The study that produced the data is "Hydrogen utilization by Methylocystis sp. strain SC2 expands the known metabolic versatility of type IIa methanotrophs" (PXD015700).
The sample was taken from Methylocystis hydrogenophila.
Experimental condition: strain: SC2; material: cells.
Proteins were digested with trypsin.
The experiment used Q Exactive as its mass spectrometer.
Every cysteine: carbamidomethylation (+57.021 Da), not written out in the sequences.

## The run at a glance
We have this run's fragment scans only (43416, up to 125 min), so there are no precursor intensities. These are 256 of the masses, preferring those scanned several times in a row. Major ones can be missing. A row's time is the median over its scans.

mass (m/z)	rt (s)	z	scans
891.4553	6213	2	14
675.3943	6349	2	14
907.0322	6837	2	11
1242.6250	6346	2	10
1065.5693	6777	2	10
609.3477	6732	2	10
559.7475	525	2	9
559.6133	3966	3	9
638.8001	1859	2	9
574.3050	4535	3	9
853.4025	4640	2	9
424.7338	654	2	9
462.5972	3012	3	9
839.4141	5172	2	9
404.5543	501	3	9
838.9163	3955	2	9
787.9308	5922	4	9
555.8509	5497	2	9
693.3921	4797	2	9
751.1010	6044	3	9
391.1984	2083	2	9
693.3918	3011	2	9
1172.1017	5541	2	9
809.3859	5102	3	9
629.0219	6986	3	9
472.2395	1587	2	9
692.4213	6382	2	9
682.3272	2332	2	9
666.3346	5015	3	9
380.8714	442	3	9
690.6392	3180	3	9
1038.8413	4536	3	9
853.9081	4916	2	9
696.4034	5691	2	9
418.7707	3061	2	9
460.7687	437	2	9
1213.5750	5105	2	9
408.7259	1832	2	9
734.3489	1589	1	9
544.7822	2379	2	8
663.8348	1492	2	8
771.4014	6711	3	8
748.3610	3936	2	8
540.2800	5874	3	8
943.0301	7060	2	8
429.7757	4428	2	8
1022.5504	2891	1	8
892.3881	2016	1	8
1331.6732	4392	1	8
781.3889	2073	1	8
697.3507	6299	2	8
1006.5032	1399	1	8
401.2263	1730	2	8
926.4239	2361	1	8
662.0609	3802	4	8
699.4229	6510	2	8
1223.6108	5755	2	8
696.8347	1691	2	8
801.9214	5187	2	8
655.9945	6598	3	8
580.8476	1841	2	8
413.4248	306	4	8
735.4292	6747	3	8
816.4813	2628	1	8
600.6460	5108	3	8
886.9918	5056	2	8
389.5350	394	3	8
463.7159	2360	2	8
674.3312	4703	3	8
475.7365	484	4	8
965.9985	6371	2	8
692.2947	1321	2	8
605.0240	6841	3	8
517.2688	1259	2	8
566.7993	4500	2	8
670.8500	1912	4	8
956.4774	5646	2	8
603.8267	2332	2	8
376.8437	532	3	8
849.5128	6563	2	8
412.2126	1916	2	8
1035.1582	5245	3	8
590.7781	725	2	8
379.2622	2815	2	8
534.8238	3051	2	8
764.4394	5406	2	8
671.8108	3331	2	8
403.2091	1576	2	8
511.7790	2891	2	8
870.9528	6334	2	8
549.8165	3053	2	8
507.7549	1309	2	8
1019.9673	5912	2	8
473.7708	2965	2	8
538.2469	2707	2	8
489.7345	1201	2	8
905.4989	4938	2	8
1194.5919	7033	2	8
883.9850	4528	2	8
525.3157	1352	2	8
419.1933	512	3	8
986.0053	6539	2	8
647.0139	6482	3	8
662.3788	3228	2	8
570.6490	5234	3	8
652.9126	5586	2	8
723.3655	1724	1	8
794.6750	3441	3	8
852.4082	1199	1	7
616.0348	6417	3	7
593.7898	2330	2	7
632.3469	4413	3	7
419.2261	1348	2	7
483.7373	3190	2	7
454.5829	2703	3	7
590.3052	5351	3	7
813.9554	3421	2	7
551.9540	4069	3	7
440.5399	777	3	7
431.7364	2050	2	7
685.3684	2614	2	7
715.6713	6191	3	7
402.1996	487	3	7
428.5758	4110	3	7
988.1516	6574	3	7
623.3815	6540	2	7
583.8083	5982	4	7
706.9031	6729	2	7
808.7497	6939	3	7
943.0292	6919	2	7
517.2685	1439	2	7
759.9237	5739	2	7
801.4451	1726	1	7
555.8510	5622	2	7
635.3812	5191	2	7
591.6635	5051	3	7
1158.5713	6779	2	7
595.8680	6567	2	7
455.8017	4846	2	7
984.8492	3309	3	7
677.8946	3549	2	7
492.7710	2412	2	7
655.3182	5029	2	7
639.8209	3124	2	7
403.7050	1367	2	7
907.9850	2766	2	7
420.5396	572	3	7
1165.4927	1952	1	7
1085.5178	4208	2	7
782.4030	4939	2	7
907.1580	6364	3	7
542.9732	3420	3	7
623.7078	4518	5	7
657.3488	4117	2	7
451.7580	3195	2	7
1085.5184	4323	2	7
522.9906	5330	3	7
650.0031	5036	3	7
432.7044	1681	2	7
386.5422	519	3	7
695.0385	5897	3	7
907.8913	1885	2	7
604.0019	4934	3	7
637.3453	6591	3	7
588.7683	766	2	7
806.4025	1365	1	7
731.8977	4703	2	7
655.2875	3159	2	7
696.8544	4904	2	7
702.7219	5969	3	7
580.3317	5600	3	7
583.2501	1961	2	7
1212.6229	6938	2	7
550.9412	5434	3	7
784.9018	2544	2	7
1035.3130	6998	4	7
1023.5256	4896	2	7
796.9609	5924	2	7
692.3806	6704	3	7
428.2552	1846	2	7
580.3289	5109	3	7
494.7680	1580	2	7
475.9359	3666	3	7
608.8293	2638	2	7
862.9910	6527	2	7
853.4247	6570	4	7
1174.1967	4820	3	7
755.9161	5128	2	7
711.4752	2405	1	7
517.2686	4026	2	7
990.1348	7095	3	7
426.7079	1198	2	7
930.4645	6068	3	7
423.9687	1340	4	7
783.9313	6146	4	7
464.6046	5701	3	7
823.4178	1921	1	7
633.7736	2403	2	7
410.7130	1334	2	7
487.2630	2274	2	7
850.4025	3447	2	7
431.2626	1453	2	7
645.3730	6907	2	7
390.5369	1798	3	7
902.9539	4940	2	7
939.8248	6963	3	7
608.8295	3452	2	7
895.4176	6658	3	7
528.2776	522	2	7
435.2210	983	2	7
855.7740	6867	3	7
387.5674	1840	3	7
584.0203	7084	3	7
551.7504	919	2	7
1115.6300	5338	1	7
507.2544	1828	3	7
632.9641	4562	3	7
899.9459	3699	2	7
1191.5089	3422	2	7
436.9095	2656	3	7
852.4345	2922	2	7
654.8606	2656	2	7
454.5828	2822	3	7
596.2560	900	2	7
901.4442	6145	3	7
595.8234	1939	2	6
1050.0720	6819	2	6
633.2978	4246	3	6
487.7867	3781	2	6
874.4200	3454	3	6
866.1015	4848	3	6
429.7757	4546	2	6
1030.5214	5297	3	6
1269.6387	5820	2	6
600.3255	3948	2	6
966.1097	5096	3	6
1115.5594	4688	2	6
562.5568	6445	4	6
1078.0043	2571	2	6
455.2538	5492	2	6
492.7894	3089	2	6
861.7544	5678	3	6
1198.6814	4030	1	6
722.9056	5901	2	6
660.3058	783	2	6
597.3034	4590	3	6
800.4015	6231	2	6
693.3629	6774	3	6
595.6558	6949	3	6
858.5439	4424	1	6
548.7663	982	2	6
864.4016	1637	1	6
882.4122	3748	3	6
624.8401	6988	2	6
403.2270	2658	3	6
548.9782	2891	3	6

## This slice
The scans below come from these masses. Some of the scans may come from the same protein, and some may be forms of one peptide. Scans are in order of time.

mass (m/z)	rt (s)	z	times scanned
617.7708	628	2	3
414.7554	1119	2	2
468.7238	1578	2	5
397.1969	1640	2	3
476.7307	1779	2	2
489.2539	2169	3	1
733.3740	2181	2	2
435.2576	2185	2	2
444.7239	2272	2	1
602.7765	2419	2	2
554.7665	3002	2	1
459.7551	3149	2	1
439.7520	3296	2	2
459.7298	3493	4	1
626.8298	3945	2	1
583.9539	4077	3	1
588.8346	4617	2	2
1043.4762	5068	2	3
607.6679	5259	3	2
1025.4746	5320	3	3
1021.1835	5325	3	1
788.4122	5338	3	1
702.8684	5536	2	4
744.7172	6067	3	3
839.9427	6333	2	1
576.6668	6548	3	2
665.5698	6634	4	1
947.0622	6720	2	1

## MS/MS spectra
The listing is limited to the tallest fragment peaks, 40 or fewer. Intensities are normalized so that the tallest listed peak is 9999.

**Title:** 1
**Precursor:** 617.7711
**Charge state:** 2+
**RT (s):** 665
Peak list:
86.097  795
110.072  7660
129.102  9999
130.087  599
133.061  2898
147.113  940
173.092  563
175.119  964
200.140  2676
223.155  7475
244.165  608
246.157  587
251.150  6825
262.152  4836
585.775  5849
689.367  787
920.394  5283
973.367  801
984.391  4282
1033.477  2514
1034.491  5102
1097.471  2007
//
Annotated peaks: none
Hits: unassigned

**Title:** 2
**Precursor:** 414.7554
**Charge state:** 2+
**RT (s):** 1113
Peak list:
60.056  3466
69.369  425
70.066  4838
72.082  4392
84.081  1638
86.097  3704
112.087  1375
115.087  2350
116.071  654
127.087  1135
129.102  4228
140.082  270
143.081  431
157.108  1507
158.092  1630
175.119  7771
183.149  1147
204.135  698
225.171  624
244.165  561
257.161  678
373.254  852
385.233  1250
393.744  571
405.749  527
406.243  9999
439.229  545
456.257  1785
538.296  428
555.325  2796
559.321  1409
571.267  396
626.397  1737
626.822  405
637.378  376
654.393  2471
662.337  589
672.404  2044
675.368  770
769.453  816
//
Annotated peaks:
ion	m/z
prec-NH3^2	406.243
y1	175.119
imm. V	72.082
imm. L/I	86.097
b5	555.325
b6	654.393
y6	672.404
b4	456.257
a6	626.397
y1-NH3	158.092
y1-H2O	157.108
y5	559.321
imm. R-NH3	112.087
y3	373.254
y2-NH3	257.161
b4-NH3	439.229
prec-H2O^2	405.749
b5-NH3	538.296
Hits:
* RIGEVVR, probability 99%

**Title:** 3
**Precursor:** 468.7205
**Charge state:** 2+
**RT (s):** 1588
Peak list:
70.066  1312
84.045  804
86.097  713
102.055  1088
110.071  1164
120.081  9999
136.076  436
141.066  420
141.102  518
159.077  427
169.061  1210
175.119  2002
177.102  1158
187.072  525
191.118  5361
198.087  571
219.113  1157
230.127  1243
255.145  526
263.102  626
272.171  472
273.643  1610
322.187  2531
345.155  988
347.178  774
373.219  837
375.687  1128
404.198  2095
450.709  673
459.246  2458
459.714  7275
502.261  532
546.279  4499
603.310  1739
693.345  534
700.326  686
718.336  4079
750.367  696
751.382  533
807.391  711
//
Annotated peaks:
ion	m/z
imm. F	120.081
prec-H2O^2	459.714
y4	546.279
y2	322.187
y3	459.246
y7^2	404.198
y1	175.119
y4^2	273.643
b2-H2O	169.061
imm. H	110.071
y6^2	375.687
a1	102.055
imm. E-H2O	84.045
y5^2	347.178
y7	807.391
y6	750.367
y5	693.345
b2	187.072
a2	159.077
Hits:
* EGGFSHFR, probability 99%
Probably mixed in: AFDTETPR, 2+, precursor 468.72. Ions: b2 219.113, y2 272.171, y3 373.219, y4 502.261, y5 603.310, y6 718.336

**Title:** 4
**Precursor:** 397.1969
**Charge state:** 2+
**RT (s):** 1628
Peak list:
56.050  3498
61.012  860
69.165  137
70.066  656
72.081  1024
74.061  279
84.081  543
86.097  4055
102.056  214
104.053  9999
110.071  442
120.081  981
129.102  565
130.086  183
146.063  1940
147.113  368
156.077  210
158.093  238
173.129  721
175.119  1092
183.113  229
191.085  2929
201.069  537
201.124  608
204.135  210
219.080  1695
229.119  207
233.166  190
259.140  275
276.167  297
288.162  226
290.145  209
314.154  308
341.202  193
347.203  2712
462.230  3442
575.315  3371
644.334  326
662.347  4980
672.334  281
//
Annotated peaks:
ion	m/z
imm. M	104.053
y6	662.347
imm. L/I	86.097
y4	462.230
y5	575.315
a2	191.085
b2	219.080
y1	175.119
internal-SI-CO	173.129
internal-SI	201.124
b2-H2O	201.069
y6-H2O	644.334
b3-H2O	314.154
y1-NH3	158.093
internal-SI-H2O	183.113
y5^2	288.162
imm. E	102.056
Hits:
* MSISAER, probability 70%

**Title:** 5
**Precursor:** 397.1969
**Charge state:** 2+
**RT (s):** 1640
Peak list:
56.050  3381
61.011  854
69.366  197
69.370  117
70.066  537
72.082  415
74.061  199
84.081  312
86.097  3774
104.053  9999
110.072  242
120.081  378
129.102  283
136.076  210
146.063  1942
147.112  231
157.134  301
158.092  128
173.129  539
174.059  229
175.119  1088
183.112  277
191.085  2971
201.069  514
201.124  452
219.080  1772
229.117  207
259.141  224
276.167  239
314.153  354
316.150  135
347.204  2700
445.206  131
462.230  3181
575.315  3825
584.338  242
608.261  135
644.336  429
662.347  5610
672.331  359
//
Annotated peaks:
ion	m/z
imm. M	104.053
y6	662.347
y5	575.315
imm. L/I	86.097
y4	462.230
a2	191.085
b2	219.080
y1	175.119
internal-SI-CO	173.129
b2-H2O	201.069
internal-SI	201.124
y6-H2O	644.336
b3-H2O	314.153
internal-SI-H2O	183.112
y4-NH3	445.206
y1-NH3	158.092
Hits:
* MSISAER, probability 80%

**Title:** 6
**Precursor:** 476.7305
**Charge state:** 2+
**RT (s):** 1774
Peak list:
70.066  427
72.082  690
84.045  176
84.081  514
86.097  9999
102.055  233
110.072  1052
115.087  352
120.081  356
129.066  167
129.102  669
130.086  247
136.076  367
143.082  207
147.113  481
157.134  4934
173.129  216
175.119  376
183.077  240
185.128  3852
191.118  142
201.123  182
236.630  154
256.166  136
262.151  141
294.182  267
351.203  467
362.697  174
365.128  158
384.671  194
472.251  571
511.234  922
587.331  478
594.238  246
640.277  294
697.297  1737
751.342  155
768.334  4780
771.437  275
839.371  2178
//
Annotated peaks:
ion	m/z
imm. L/I	86.097
a2	157.134
y7	768.334
b2	185.128
y8	839.371
y6	697.297
y4	511.234
y1-H2O	129.102
imm. K-NH3	84.081
y1	147.113
y3	351.203
imm. F	120.081
internal-AA-CO	115.087
y5	640.277
y2	294.182
y1-NH3	130.086
imm. E	102.055
internal-AA	143.082
y7^2	384.671
imm. E-H2O	84.045
internal-AG	129.066
internal-CGF	365.128
b3	256.166
Hits:
* LAAGECGFK, probability 99%

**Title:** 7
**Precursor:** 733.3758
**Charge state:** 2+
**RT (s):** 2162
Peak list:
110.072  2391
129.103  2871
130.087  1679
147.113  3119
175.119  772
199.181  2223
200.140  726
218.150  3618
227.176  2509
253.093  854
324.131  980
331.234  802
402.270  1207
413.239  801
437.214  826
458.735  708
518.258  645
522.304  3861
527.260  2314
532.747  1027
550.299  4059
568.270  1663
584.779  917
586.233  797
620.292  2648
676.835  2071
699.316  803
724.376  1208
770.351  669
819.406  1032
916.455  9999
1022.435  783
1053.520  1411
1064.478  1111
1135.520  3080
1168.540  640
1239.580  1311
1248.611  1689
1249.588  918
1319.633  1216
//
Annotated peaks:
ion	m/z
y9	916.455
b5	550.299
a5	522.304
y2	218.150
y1	147.113
b11	1135.520
y1-H2O	129.103
y12^2	620.292
b2	227.176
imm. H	110.072
y10^2	527.260
a2	199.181
y13^2	676.835
b12	1248.611
y1-NH3	130.087
b11^2	568.270
y10	1053.520
y12	1239.580
b13	1319.633
prec-H2O^2	724.376
y4	402.270
b10	1064.478
y8	819.406
b10^2	532.747
internal-ADH	324.131
y11^2	584.779
internal-DH	253.093
internal-LADH	437.214
y3	331.234
b4	413.239
internal-PACGEA	586.233
y2-H2O	200.140
y9^2	458.735
y10-H2O^2	518.258
y11	1168.540
Hits:
* LLADHPACGEALAK, probability 99%

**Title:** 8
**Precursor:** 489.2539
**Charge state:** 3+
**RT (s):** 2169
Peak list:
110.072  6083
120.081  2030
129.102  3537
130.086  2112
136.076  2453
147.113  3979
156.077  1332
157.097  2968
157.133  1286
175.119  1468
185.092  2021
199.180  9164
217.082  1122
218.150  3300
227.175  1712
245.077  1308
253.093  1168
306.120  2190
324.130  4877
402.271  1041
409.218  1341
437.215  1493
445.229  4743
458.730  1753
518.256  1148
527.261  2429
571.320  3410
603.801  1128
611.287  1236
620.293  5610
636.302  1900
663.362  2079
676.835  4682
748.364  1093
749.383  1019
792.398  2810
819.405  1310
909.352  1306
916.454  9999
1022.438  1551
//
The same neutral mass as scan 7, at another charge and at about the same time. The peaks in common include that scan's y2, y4, y8, y9, y9^2, y10^2, y12^2 and y13^2.
Annotated peaks:
ion	m/z
y9	916.454
a2	199.180
imm. H	110.072
y12^2	620.293
internal-ADH	324.130
y13^2	676.835
y1	147.113
y1-H2O	129.102
y2	218.150
y10^2	527.261
y1-NH3	130.086
y9^2	458.730
b2	227.175
internal-LADH	437.215
y8	819.405
y12-H2O^2	611.287
internal-DH	253.093
y10-H2O^2	518.256
y7	748.364
y4	402.271
Hits:
* LLADHPACGEALAK, probability 99%

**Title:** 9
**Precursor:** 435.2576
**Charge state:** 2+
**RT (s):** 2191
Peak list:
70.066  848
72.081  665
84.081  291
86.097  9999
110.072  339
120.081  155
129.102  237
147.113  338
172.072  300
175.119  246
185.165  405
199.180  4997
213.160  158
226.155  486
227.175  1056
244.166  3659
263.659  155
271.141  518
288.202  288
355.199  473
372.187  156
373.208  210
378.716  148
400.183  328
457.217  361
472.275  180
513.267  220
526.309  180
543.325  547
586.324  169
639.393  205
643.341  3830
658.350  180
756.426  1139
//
Annotated peaks:
ion	m/z
imm. L/I	86.097
a2	199.180
y6	643.341
y2	244.166
y7	756.426
b2	227.175
imm. P	70.066
imm. V	72.081
internal-GNV	271.141
y2-H2O	226.155
y3-H2O	355.199
y1	147.113
internal-GNVE	400.183
internal-GN	172.072
imm. K-NH3	84.081
y1-H2O	129.102
y3	373.208
y4	472.275
y5	586.324
y7^2	378.716
Hits:
* LLGNVEPK, probability 99%

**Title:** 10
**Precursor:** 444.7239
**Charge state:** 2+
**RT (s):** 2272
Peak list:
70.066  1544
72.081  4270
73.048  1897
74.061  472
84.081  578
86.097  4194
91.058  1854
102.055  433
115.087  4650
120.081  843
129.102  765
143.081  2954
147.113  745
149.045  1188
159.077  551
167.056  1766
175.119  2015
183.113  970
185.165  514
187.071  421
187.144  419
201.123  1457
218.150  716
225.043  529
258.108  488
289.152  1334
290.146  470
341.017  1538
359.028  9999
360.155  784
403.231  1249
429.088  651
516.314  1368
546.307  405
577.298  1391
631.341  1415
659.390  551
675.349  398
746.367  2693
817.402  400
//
Annotated peaks:
ion	m/z
a2	115.087
imm. L/I	86.097
b2	143.081
y6	746.367
y1	175.119
y5	631.341
y4	516.314
y3	403.231
b3	258.108
y2	290.146
y7	817.402
Hits:
* AADDLLDR, probability 99%

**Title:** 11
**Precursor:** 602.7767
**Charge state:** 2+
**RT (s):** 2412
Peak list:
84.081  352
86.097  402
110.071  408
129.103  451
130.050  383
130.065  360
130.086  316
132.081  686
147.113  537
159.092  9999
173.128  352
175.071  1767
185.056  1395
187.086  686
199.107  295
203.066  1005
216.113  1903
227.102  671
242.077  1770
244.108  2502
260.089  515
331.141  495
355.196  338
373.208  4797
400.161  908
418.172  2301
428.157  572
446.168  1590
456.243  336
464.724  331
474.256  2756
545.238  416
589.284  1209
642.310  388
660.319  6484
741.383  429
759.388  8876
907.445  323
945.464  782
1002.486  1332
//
Annotated peaks:
ion	m/z
imm. W	159.092
y7	759.388
y6	660.319
y3	373.208
y4	474.256
internal-GW	244.108
a4	418.172
internal-GW-CO	216.113
b3-H2O	242.077
a2	175.071
b4	446.168
b2-H2O	185.056
y9	1002.486
y5	589.284
b2	203.066
y8	945.464
internal-PE	227.102
b4-H2O	428.157
y1	147.113
b3	260.089
internal-SGW	331.141
y1-H2O	129.103
y7-H2O	741.383
b5	545.238
y6-H2O	642.310
imm. K-NH3	84.081
y3-H2O	355.196
y4-H2O	456.243
y8-NH3^2	464.724
y1-NH3	130.086
internal-TP	199.107
Hits:
* DSGWVADTPEK, probability 99%

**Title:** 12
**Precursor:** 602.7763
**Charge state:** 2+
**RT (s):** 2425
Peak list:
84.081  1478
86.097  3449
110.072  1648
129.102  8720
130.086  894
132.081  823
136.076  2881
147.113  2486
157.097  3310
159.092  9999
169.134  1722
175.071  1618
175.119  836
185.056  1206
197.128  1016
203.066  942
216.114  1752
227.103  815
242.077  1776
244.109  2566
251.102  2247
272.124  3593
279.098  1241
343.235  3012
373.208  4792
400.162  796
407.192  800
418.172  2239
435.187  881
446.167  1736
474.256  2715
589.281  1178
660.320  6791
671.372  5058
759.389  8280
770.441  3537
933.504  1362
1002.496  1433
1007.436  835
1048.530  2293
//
Same precursor as scan 11 and at about the same time. The peaks in common include scan 11's b4, y1, y3, y4, y5, y6, y7 and y9.
Annotated peaks:
ion	m/z
imm. W	159.092
y1-H2O	129.102
y7	759.389
y6	660.320
y3	373.208
y4	474.256
internal-GW	244.109
y1	147.113
a4	418.172
b3-H2O	242.077
internal-GW-CO	216.114
b4	446.167
a2	175.071
imm. K-NH3	84.081
y9	1002.496
b2-H2O	185.056
y5	589.281
b2	203.066
y1-NH3	130.086
internal-PE	227.103
Hits:
* DSGWVADTPEK, probability 99%

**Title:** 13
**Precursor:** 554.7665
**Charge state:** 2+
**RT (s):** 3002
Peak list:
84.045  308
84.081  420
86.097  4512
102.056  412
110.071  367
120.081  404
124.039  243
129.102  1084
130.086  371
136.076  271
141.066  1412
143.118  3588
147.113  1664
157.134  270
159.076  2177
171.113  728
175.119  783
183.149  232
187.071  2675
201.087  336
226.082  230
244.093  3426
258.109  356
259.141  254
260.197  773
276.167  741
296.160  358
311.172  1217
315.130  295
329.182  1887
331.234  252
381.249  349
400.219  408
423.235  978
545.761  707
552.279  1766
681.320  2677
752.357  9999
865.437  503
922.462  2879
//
Annotated peaks:
ion	m/z
y6	752.357
imm. L/I	86.097
internal-GI-CO	143.118
b3	244.093
y8	922.462
y5	681.320
b2	187.071
a2	159.076
y4	552.279
y3	423.235
y1	175.119
y2	276.167
internal-GI	171.113
prec-H2O^2	545.761
y7	865.437
imm. E	102.056
imm. F	120.081
internal-AE	201.087
imm. E-H2O	84.045
y2-NH3	259.141
b3-H2O	226.082
Hits:
* GEGIAEEFTR, probability 99%

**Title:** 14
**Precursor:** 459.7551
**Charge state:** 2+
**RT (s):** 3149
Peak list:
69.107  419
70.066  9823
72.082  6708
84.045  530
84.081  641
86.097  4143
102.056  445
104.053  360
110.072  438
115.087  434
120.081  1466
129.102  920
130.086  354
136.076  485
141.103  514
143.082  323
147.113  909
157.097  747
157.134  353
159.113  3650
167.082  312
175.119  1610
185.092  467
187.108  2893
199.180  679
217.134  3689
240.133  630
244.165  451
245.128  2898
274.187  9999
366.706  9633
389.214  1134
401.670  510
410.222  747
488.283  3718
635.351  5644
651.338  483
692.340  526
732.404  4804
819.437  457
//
Annotated peaks:
ion	m/z
y2	274.187
imm. P	70.066
y6^2	366.706
imm. V	72.082
y5	635.351
y6	732.404
y4	488.283
internal-PF-CO	217.134
a2	159.113
internal-PF	245.128
b2	187.108
y1	175.119
imm. F	120.081
y3	389.214
internal-SP-CO	157.097
y7^2	410.222
internal-SP	185.092
y7	819.437
internal-SP-H2O	167.082
Hits:
* VSPFVDVR, probability 99%

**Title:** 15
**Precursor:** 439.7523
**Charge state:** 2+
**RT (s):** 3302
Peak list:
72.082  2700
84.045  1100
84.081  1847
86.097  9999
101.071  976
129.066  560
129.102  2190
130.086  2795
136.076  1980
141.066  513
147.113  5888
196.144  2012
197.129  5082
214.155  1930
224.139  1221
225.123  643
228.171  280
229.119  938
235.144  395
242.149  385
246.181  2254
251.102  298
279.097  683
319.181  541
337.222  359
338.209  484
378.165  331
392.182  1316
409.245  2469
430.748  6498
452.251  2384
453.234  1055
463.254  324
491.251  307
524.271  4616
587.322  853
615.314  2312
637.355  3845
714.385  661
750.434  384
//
Annotated peaks:
ion	m/z
imm. L/I	86.097
prec-H2O^2	430.748
y1	147.113
y4	524.271
y5	637.355
y1-NH3	130.086
imm. V	72.082
y3	409.245
b4-H2O	452.251
b5-H2O	615.314
y2	246.181
y1-H2O	129.102
imm. Y	136.076
a2	214.155
imm. K-NH3	84.081
internal-LDY	392.182
b2-H2O	224.139
imm. Q-NH3	84.045
b4-NH3	453.234
a1	101.071
internal-LD	229.119
internal-DY	279.097
b6-H2O	714.385
b2-NH3	225.123
y5^2	319.181
b3-NH3	338.209
b2	242.149
y6	750.434
b3-H2O	337.222
internal-DYV	378.165
internal-LDYV	491.251
internal-DY-CO	251.102
y2-H2O	228.171
Hits:
* QLLDYVK, probability 99%

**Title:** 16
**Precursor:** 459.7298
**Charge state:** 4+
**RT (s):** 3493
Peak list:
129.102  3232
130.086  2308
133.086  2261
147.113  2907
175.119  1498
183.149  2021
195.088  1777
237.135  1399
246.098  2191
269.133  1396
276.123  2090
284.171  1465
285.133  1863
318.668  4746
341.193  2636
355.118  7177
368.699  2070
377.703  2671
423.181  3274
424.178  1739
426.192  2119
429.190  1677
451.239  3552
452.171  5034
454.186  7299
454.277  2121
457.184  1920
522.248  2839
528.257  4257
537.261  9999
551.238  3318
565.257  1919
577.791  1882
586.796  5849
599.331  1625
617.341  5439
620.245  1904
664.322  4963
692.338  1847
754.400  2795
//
Annotated peaks:
ion	m/z
y9^2	537.261
b4	454.186
b3	355.118
y10^2	586.796
y5	617.341
b6	664.322
y9-H2O^2	528.257
y7^2	451.239
b5	551.238
y1-H2O	129.102
y1	147.113
y6	754.400
y6^2	377.703
y3	341.193
y1-NH3	130.086
y4	454.277
a4	426.192
b5^2	276.123
internal-GDFH	457.184
y10-H2O^2	577.791
internal-FH	285.133
internal-GH	195.088
y2	284.171
internal-HV	237.135
Hits:
* GCHVPLVGDFHYIGHK, probability 99%

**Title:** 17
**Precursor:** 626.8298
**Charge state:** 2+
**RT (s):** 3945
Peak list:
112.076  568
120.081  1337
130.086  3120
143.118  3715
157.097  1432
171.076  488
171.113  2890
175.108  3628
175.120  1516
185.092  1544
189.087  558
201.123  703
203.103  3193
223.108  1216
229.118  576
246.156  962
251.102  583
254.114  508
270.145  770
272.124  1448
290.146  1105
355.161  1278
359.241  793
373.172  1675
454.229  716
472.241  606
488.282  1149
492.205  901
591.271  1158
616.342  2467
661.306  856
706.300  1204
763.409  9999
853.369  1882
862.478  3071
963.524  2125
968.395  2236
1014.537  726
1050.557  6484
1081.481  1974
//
Annotated peaks:
ion	m/z
y6	763.409
y9	1050.557
a2	175.108
b2	203.103
y7	862.478
y5	616.342
y8	963.524
b4-H2O	373.172
b2-H2O	185.092
y1	175.120
b3-H2O	272.124
imm. F	120.081
y4	488.282
y2	246.156
y3	359.241
internal-TV	201.123
b5-H2O	472.241
internal-TS	189.087
internal-TS-H2O	171.076
Hits:
* TTSTVFQELAR, probability 99%

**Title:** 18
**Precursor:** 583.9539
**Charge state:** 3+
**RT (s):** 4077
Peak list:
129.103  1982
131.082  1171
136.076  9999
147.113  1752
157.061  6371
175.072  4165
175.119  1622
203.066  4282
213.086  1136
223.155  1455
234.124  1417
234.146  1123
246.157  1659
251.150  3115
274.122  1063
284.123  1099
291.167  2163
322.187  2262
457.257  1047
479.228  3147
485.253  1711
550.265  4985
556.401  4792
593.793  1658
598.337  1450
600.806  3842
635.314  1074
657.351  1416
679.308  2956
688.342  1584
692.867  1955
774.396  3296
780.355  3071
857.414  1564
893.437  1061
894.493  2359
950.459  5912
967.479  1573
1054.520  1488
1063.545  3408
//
Annotated peaks:
ion	m/z
imm. Y	136.076
y10	950.459
y6	550.265
b2	203.066
a2	175.072
y11	1063.545
y15^2	774.396
y5	479.228
internal-LH	251.150
y8	780.355
y7	679.308
internal-ALH	322.187
y3	291.167
y1-H2O	129.103
y14^2	692.867
y1	147.113
internal-YALH	485.253
b8	857.414
internal-LH-CO	223.155
y13^2	657.351
y2	234.146
y9	893.437
Hits:
* SDYALHLGLTEAGMGSK, probability 99%

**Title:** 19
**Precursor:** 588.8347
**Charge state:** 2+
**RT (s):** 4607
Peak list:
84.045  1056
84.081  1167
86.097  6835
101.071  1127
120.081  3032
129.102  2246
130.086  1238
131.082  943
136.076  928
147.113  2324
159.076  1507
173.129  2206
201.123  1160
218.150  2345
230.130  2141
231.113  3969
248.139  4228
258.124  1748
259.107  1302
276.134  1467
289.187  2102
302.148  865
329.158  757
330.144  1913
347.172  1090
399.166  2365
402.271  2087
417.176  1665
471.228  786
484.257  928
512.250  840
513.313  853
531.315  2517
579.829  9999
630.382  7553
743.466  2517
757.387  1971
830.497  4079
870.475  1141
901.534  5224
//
Annotated peaks:
ion	m/z
prec-H2O^2	579.829
y6	630.382
imm. L/I	86.097
y9	901.534
a2	248.139
y8	830.497
imm. F	120.081
y5	531.315
y7	743.466
y2	218.150
y1	147.113
y1-H2O	129.102
y3	289.187
y4	402.271
b7-H2O	757.387
b3-NH3	330.144
b2-H2O	258.124
b4-NH3	417.176
internal-AS	159.076
b2	276.134
b2-NH3	259.107
y1-NH3	130.086
imm. K-NH3	84.081
y2-NH3	201.123
b8-H2O	870.475
a1	101.071
b3	347.172
imm. E-H2O	84.045
internal-AS-CO	131.082
b3-H2O	329.158
Hits:
* QFASIVELAAK, probability 99%

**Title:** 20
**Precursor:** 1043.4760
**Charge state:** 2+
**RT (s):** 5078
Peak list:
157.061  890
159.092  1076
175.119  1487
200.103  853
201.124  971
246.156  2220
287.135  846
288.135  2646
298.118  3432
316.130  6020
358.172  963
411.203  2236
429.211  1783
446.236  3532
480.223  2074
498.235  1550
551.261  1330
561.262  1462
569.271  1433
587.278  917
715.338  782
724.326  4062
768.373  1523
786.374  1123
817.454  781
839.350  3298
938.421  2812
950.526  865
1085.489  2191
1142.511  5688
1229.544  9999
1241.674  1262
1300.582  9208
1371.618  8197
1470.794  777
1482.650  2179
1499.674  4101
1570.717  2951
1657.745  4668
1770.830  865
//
Annotated peaks:
ion	m/z
y11	1229.544
y12	1300.582
y13	1371.618
b2	316.130
y10	1142.511
y16	1657.745
y14	1499.674
y6	724.326
y4	446.236
b2-H2O	298.118
y7	839.350
y15	1570.717
y8	938.421
a2	288.135
b3-H2O	411.203
y2	246.156
y9	1085.489
y14-NH3	1482.650
b3	429.211
b4-H2O	498.235
b7-H2O	768.373
y1	175.119
y5	561.262
b5-H2O	569.271
b7	786.374
imm. W	159.092
internal-LS	201.124
y3-NH3	358.172
b5	587.278
y17	1770.830
internal-AQ	200.103
internal-SAQ	287.135
b6	715.338
Hits:
* EWLSAQAASGFVDYDAEAR, probability 99%

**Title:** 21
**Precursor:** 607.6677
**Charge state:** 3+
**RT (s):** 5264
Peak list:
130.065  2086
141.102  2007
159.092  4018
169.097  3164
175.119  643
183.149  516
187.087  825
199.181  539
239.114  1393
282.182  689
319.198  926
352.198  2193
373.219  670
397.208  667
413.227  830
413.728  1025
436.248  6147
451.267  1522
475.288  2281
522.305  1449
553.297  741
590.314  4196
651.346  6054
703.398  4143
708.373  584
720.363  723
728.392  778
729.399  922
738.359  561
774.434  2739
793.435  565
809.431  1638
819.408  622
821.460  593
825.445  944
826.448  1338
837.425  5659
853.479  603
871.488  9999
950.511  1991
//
Annotated peaks:
ion	m/z
y9	871.488
y9^2	436.248
b6	651.346
b7	837.425
y6	590.314
y7	703.398
imm. W	159.092
internal-PA	169.097
y8	774.434
y5	475.288
b3	352.198
internal-PA-CO	141.102
b8	950.511
a7	809.431
b4	451.267
b5	522.305
b2	239.114
y3	319.198
internal-PALDGV	553.297
internal-LPA	282.182
internal-PALD	397.208
b7-H2O	819.408
y9-H2O	853.479
Hits:
* THLVAEWLPALDGVTAK, probability 99%

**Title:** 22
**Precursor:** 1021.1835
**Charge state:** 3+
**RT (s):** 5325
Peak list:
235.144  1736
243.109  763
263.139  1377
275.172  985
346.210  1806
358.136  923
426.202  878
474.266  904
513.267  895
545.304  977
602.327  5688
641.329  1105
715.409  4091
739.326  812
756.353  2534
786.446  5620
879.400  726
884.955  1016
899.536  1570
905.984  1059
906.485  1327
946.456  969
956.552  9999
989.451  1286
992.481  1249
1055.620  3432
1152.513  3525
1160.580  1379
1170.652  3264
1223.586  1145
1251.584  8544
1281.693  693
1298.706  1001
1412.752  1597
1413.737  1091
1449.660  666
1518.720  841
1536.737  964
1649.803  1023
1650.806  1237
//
Annotated peaks:
ion	m/z
y11	956.552
b11	1251.584
y7	602.327
y9	786.446
y8	715.409
b10	1152.513
y12	1055.620
y13	1170.652
y4	346.210
a2	235.144
y15	1412.752
y10	899.536
b2	263.139
y19^2+i	906.485
b9	992.481
b15+i	1650.806
a11	1223.586
internal-PTSLNQ	641.329
y19^2	905.984
b15	1649.803
y14	1298.706
y3	275.172
y6	545.304
b17^2	946.456
internal-NQD	358.136
y5	474.266
internal-PTSLN	513.267
b3	426.202
internal-NQ	243.109
b8	879.400
y14-NH3	1281.693
Hits:
* VYYAGSTHICVPTSLNQDVGLALGAQAGAK, probability 99%

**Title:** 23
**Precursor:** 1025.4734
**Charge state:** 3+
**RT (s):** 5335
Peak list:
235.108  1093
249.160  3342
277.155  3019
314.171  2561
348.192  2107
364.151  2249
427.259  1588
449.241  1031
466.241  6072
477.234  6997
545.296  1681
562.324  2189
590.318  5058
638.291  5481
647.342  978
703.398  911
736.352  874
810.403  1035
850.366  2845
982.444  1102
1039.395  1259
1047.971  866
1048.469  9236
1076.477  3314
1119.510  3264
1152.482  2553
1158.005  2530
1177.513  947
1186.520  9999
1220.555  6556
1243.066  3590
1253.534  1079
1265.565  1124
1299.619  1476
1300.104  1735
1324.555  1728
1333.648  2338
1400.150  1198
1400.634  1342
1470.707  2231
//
Annotated peaks: none
Hits: no reliable match

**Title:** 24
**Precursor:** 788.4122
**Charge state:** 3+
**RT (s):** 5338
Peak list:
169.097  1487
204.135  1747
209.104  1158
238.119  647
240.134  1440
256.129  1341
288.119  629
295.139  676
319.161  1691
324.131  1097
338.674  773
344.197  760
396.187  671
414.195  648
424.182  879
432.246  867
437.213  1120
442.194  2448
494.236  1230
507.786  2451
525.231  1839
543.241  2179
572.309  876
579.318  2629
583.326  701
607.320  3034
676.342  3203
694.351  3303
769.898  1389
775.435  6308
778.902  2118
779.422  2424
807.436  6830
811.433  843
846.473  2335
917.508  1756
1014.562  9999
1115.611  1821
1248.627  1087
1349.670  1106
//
Annotated peaks:
ion	m/z
y10	1014.562
b8	807.436
y7	775.435
b7	694.351
b7-H2O	676.342
b6	607.320
y5	579.318
y10^2	507.786
internal-PGTGE	442.194
y8	846.473
internal-PGTGET	543.241
y16^2	778.902
y11	1115.611
y9	917.508
y2	204.135
y3	319.161
internal-PA	169.097
internal-PAA	240.134
y16-H2O^2	769.898
internal-PGT	256.129
b5	494.236
b2	209.104
b4	437.213
b14	1349.670
b3	324.131
b13	1248.627
internal-PVFID	572.309
y4	432.246
b7-H2O^2	338.674
internal-PVF	344.197
internal-PAAPVF	583.326
internal-PGT-H2O	238.119
internal-TGE	288.119
Hits:
* HADIGISLPGTGETPAAPVFIDGK, probability 99%

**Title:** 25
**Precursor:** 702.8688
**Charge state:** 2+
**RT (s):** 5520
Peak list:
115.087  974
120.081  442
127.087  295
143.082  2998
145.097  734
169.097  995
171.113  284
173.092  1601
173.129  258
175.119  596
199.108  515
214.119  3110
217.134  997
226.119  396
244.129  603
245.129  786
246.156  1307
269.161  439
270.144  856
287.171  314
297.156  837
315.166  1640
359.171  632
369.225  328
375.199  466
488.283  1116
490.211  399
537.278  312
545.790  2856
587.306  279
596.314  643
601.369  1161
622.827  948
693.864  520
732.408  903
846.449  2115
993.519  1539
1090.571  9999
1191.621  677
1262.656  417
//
Annotated peaks:
ion	m/z
y9	1090.571
b3	214.119
b2	143.082
y9^2	545.790
y7	846.449
b4	315.166
internal-AT	173.092
y8	993.519
y2	246.156
y5	601.369
y4	488.283
internal-PF-CO	217.134
a2	115.087
y11-H2O^2	622.827
y6	732.408
internal-ATP	270.144
b4-H2O	297.156
internal-PF	245.129
internal-AT-CO	145.097
y10	1191.621
y10^2	596.314
internal-PFN	359.171
internal-AAT	244.129
y1	175.119
prec-H2O^2	693.864
internal-TP	199.108
y3	375.199
imm. F	120.081
y11	1262.656
internal-PFNM	490.211
internal-AAT-H2O	226.119
a4	287.171
y9-NH3^2	537.278
internal-TP-CO	171.113
y10-H2O^2	587.306
Hits:
* AAATPFNMILEAR, probability 99%

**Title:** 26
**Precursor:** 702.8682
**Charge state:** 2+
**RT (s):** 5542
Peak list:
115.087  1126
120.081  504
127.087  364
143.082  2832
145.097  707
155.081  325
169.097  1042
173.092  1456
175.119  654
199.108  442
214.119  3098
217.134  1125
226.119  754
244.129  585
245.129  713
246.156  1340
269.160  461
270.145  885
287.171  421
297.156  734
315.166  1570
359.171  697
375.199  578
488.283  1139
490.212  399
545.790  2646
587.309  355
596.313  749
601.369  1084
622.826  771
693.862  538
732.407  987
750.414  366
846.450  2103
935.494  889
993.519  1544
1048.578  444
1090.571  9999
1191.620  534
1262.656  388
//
Same precursor as scan 25 and at about the same time. The peaks in common include that scan's y6, y7, y8, y9, y9^2, y10, y10^2 and y11.
Annotated peaks:
ion	m/z
y9	1090.571
b3	214.119
b2	143.082
y9^2	545.790
y7	846.450
b4	315.166
y8	993.519
internal-AT	173.092
y2	246.156
y4	488.283
a2	115.087
internal-PF-CO	217.134
y5	601.369
y6	732.407
internal-ATP	270.145
y11-H2O^2	622.826
internal-AAT-H2O	226.119
y10^2	596.313
b4-H2O	297.156
internal-PF	245.129
internal-AT-CO	145.097
internal-PFN	359.171
y1	175.119
internal-AAT	244.129
y3	375.199
prec-H2O^2	693.862
y10	1191.620
imm. F	120.081
internal-TP	199.108
a4	287.171
internal-PFNM	490.212
y11	1262.656
y10-H2O^2	587.309
internal-AT-H2O	155.081
Hits:
* AAATPFNMILEAR, probability 99%

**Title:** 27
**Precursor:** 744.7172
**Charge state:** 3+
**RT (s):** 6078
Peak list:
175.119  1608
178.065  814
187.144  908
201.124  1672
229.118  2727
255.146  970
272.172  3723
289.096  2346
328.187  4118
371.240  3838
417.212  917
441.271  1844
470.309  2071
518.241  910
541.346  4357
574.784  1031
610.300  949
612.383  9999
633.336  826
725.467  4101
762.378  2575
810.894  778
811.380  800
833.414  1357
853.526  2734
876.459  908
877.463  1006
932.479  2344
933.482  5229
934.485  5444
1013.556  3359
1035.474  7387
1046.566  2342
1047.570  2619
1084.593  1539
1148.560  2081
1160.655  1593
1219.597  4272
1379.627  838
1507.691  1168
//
Annotated peaks:
ion	m/z
y6	612.383
b9	1035.474
y5	541.346
b11	1219.597
y7	725.467
y3	371.240
y2	272.172
y9	1013.556
y8	853.526
internal-ID	229.118
b6	762.378
internal-CQ	289.096
b10	1148.560
y4	470.309
internal-ID-CO	201.124
y1	175.119
y10	1084.593
b7	833.414
b13	1507.691
b10^2	574.784
y2-NH3	255.146
b11^2	610.300
b7^2	417.212
b9^2	518.241
b12	1379.627
b5	633.336
b14^2	810.894
Hits:
* RIDTFEASDLACQIAAVVPR, probability 99%

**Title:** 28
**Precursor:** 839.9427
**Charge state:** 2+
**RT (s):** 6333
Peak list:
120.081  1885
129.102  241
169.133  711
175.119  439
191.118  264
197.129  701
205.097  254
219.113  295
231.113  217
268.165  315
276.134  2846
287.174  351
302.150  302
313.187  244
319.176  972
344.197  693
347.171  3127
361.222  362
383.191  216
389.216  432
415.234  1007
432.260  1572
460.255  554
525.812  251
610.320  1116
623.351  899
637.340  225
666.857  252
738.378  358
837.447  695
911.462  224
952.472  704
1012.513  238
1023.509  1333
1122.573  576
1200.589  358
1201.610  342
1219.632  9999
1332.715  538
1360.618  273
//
Annotated peaks:
ion	m/z
y11	1219.632
b4	347.171
b3	276.134
imm. F	120.081
a5	432.260
y9	1023.509
y11^2	610.320
a4	319.176
y5	623.351
internal-PV-CO	169.133
y8	952.472
internal-PV	197.129
y7	837.447
y10	1122.573
b5	460.255
y12	1332.715
y1	175.119
internal-GFAL	389.216
y6	738.378
y11-H2O	1201.610
internal-PVA	268.165
internal-FA	219.113
internal-FA-CO	191.118
internal-GF	205.097
y12^2	666.857
internal-PVAD	383.191
Hits:
* AGFALPVADVDSFTLR, probability 99%

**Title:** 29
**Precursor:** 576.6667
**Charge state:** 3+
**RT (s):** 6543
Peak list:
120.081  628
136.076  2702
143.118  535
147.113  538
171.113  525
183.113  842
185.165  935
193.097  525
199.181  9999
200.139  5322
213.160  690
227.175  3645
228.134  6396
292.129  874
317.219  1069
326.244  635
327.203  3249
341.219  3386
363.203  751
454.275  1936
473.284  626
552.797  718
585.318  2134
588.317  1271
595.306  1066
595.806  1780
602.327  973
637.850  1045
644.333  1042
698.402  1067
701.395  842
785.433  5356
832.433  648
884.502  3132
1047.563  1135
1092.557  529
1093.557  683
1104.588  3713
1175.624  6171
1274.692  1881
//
Annotated peaks:
ion	m/z
a2	199.181
internal-IN	228.134
y11	1175.624
y7	785.433
internal-IN-CO	200.139
y10	1104.588
b2	227.175
b3	341.219
internal-NLV	327.203
y8	884.502
imm. Y	136.076
y5	585.318
y4	454.275
y11^2	588.317
y9	1047.563
y3	317.219
y6	698.402
y12^2	637.850
internal-LV-CO	185.165
internal-AGY	292.129
y10^2	552.797
internal-LV	213.160
y1	147.113
internal-VA-CO	143.118
internal-VA	171.113
Hits:
* IINLVAGYVSIMHGLK, probability 99%

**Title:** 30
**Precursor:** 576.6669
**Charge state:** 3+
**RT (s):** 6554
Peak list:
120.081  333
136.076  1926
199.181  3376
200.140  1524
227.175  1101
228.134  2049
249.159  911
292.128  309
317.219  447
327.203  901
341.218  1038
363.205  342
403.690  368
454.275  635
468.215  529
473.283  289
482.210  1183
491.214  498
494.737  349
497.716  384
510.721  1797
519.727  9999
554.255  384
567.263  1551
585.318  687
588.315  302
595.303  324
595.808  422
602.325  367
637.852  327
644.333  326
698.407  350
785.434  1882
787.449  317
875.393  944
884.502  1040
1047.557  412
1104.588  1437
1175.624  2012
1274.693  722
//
The same precursor as scan 29 and at about the same time. Recurring here: scan 29's y6, y7, y8, y9, y10, y11, y11^2 and y12^2.
Annotated peaks:
ion	m/z
a2	199.181
internal-IN	228.134
y11	1175.624
imm. Y	136.076
y7	785.434
internal-IN-CO	200.140
y10	1104.588
b2	227.175
y8	884.502
b3	341.218
internal-NLV	327.203
y5	585.318
y4	454.275
y3	317.219
y9	1047.557
y6	698.407
y12^2	637.852
internal-AGY	292.128
y11^2	588.315
Hits:
* IINLVAGYVSIMHGLK, probability 99%

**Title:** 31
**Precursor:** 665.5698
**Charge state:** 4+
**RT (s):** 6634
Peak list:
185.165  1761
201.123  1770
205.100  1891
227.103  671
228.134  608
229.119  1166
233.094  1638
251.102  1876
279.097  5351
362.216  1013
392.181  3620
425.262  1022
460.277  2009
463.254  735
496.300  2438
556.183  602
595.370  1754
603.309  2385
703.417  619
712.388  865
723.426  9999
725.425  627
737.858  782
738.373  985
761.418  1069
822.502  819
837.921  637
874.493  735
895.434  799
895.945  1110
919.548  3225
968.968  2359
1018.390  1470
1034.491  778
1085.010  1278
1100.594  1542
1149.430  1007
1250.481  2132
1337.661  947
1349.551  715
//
Annotated peaks:
ion	m/z
y7	723.426
b2	279.097
b3	392.181
y9	919.548
y4	496.300
y12-NH3^2	603.309
y18^2	968.968
y9^2	460.277
internal-TM-CO	205.100
a2	251.102
internal-VT	201.123
y5	595.370
internal-TM	233.094
y20^2	1085.010
internal-DL	229.119
y3	425.262
y7^2	362.216
y13	1337.661
y8	822.502
y17^2	895.434
y14^2	737.858
y19^2	1034.491
y16^2	837.921
internal-VGA	228.134
Hits:
* YDLVTMFDSLHDMGDPVGAVAHIR, probability 99%

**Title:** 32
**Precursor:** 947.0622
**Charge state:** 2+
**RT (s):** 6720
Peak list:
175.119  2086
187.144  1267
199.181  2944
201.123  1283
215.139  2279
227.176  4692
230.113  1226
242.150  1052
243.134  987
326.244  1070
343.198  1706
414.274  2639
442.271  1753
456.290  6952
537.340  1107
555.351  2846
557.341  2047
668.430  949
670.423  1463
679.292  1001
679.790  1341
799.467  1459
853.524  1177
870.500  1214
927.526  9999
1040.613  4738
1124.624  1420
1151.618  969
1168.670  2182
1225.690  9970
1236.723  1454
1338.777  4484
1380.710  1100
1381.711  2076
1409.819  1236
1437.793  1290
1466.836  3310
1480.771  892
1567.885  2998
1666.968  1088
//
Annotated peaks:
ion	m/z
y9	927.526
y12	1225.690
y4	456.290
y10	1040.613
b2	227.176
y13	1338.777
y15	1466.836
y16	1567.885
a2	199.181
b6	555.351
internal-LT	215.139
y11	1168.670
y1	175.119
y5	557.341
internal-TGAL	343.198
y6	670.423
y7	799.467
internal-VT	201.123
internal-LT-CO	187.144
y14	1409.819
internal-TGA	230.113
y8	870.500
b6-H2O	537.340
b3	326.244
internal-QI	242.150
internal-EL	243.134
b7	668.430
Hits:
* ILVTGALGQIGAELTPALR, probability 99%

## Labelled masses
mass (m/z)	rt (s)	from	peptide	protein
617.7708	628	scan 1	unknown	-
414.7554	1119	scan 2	RIGEVVR	Methyltransferase domain-containing protein (A0ABX6EI97)
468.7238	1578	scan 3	EGGFSHFR	a variant or close relative of Methyltransferase domain-containing protein (A0ABX6EI97)
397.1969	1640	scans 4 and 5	MSISAER (uncertain)	rpsO, if the peptide is right
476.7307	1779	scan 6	LAAGECGFK	fabF
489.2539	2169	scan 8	LLADHPACGEALAK	ispG
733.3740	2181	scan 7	LLADHPACGEALAK	ispG
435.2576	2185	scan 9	LLGNVEPK	fabF
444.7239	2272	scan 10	AADDLLDR	Methyltransferase domain-containing protein (A0A3G8M564)
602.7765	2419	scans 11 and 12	DSGWVADTPEK	fabF
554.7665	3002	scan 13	GEGIAEEFTR	ispG
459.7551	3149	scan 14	VSPFVDVR	Methyltransferase domain-containing protein (A0A3G8M564)
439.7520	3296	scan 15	QLLDYVK	rpsO
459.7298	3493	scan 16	GCHVPLVGDFHYIGHK	ispG
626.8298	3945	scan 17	TTSTVFQELAR	ispG
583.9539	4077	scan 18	SDYALHLGLTEAGMGSK	ispG
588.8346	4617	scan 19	QFASIVELAAK	ispG
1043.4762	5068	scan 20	EWLSAQAASGFVDYDAEAR	Methyltransferase domain-containing protein (A0ABX6EI97)
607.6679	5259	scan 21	THLVAEWLPALDGVTAK	Methyltransferase domain-containing protein (A0ABX6EI97)
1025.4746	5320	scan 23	unknown	-
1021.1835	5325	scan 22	VYYAGSTHICVPTSLNQDVGLALGAQAGAK	Methyltransferase domain-containing protein (A0ABX6EI97)
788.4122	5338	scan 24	HADIGISLPGTGETPAAPVFIDGK	ispG
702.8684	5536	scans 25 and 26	AAATPFNMILEAR	Methyltransferase domain-containing protein (A0ABX6EI97)
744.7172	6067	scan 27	RIDTFEASDLACQIAAVVPR	fabF
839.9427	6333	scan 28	AGFALPVADVDSFTLR	Methyltransferase domain-containing protein (A0A3G8M564)
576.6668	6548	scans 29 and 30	IINLVAGYVSIMHGLK	fabF
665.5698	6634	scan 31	YDLVTMFDSLHDMGDPVGAVAHIR	Methyltransferase domain-containing protein (A0ABX6EI97)
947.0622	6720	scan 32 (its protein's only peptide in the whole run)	ILVTGALGQIGAELTPALR	NAD-dependent epimerase/dehydratase family protein (A0A3G8M3F2) (rests on one peptide)

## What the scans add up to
- Scans 2, 3, 20, 21, 22, 25, 26 and 31: 7 peptides of Methyltransferase domain-containing protein (F7D13_09030, A0ABX6EI97, Methylocystis rosea) or of its close relatives.
- Scans 6, 9, 11, 12, 27, 29 and 30: 5 peptides of 3-oxoacyl-[acyl-carrier-protein] synthase 2 (fabF, A0ABX6EIP6, Methylocystis rosea). These scans cover residues 26-54, 93-103, 145-160 and 329-336 of its 420 residues.
- Scans 7, 8, 13, 16, 17, 18, 19 and 24: 7 peptides of 4-hydroxy-3-methylbut-2-en-1-yl diphosphate synthase (flavodoxin) (ispG, A0A3G8MAC2, Methylocystis rosea). These scans cover residues 99-128, 145-155, 242-258, 323-333, 373-396 and 403-412 of its 432 residues.
- Scans 10, 14 and 28: 3 peptides of Methyltransferase domain-containing protein (EHO51_07105, A0A3G8M564, Methylocystis rosea). These scans cover residues 36-43, 164-171 and 180-195 of its 289 residues.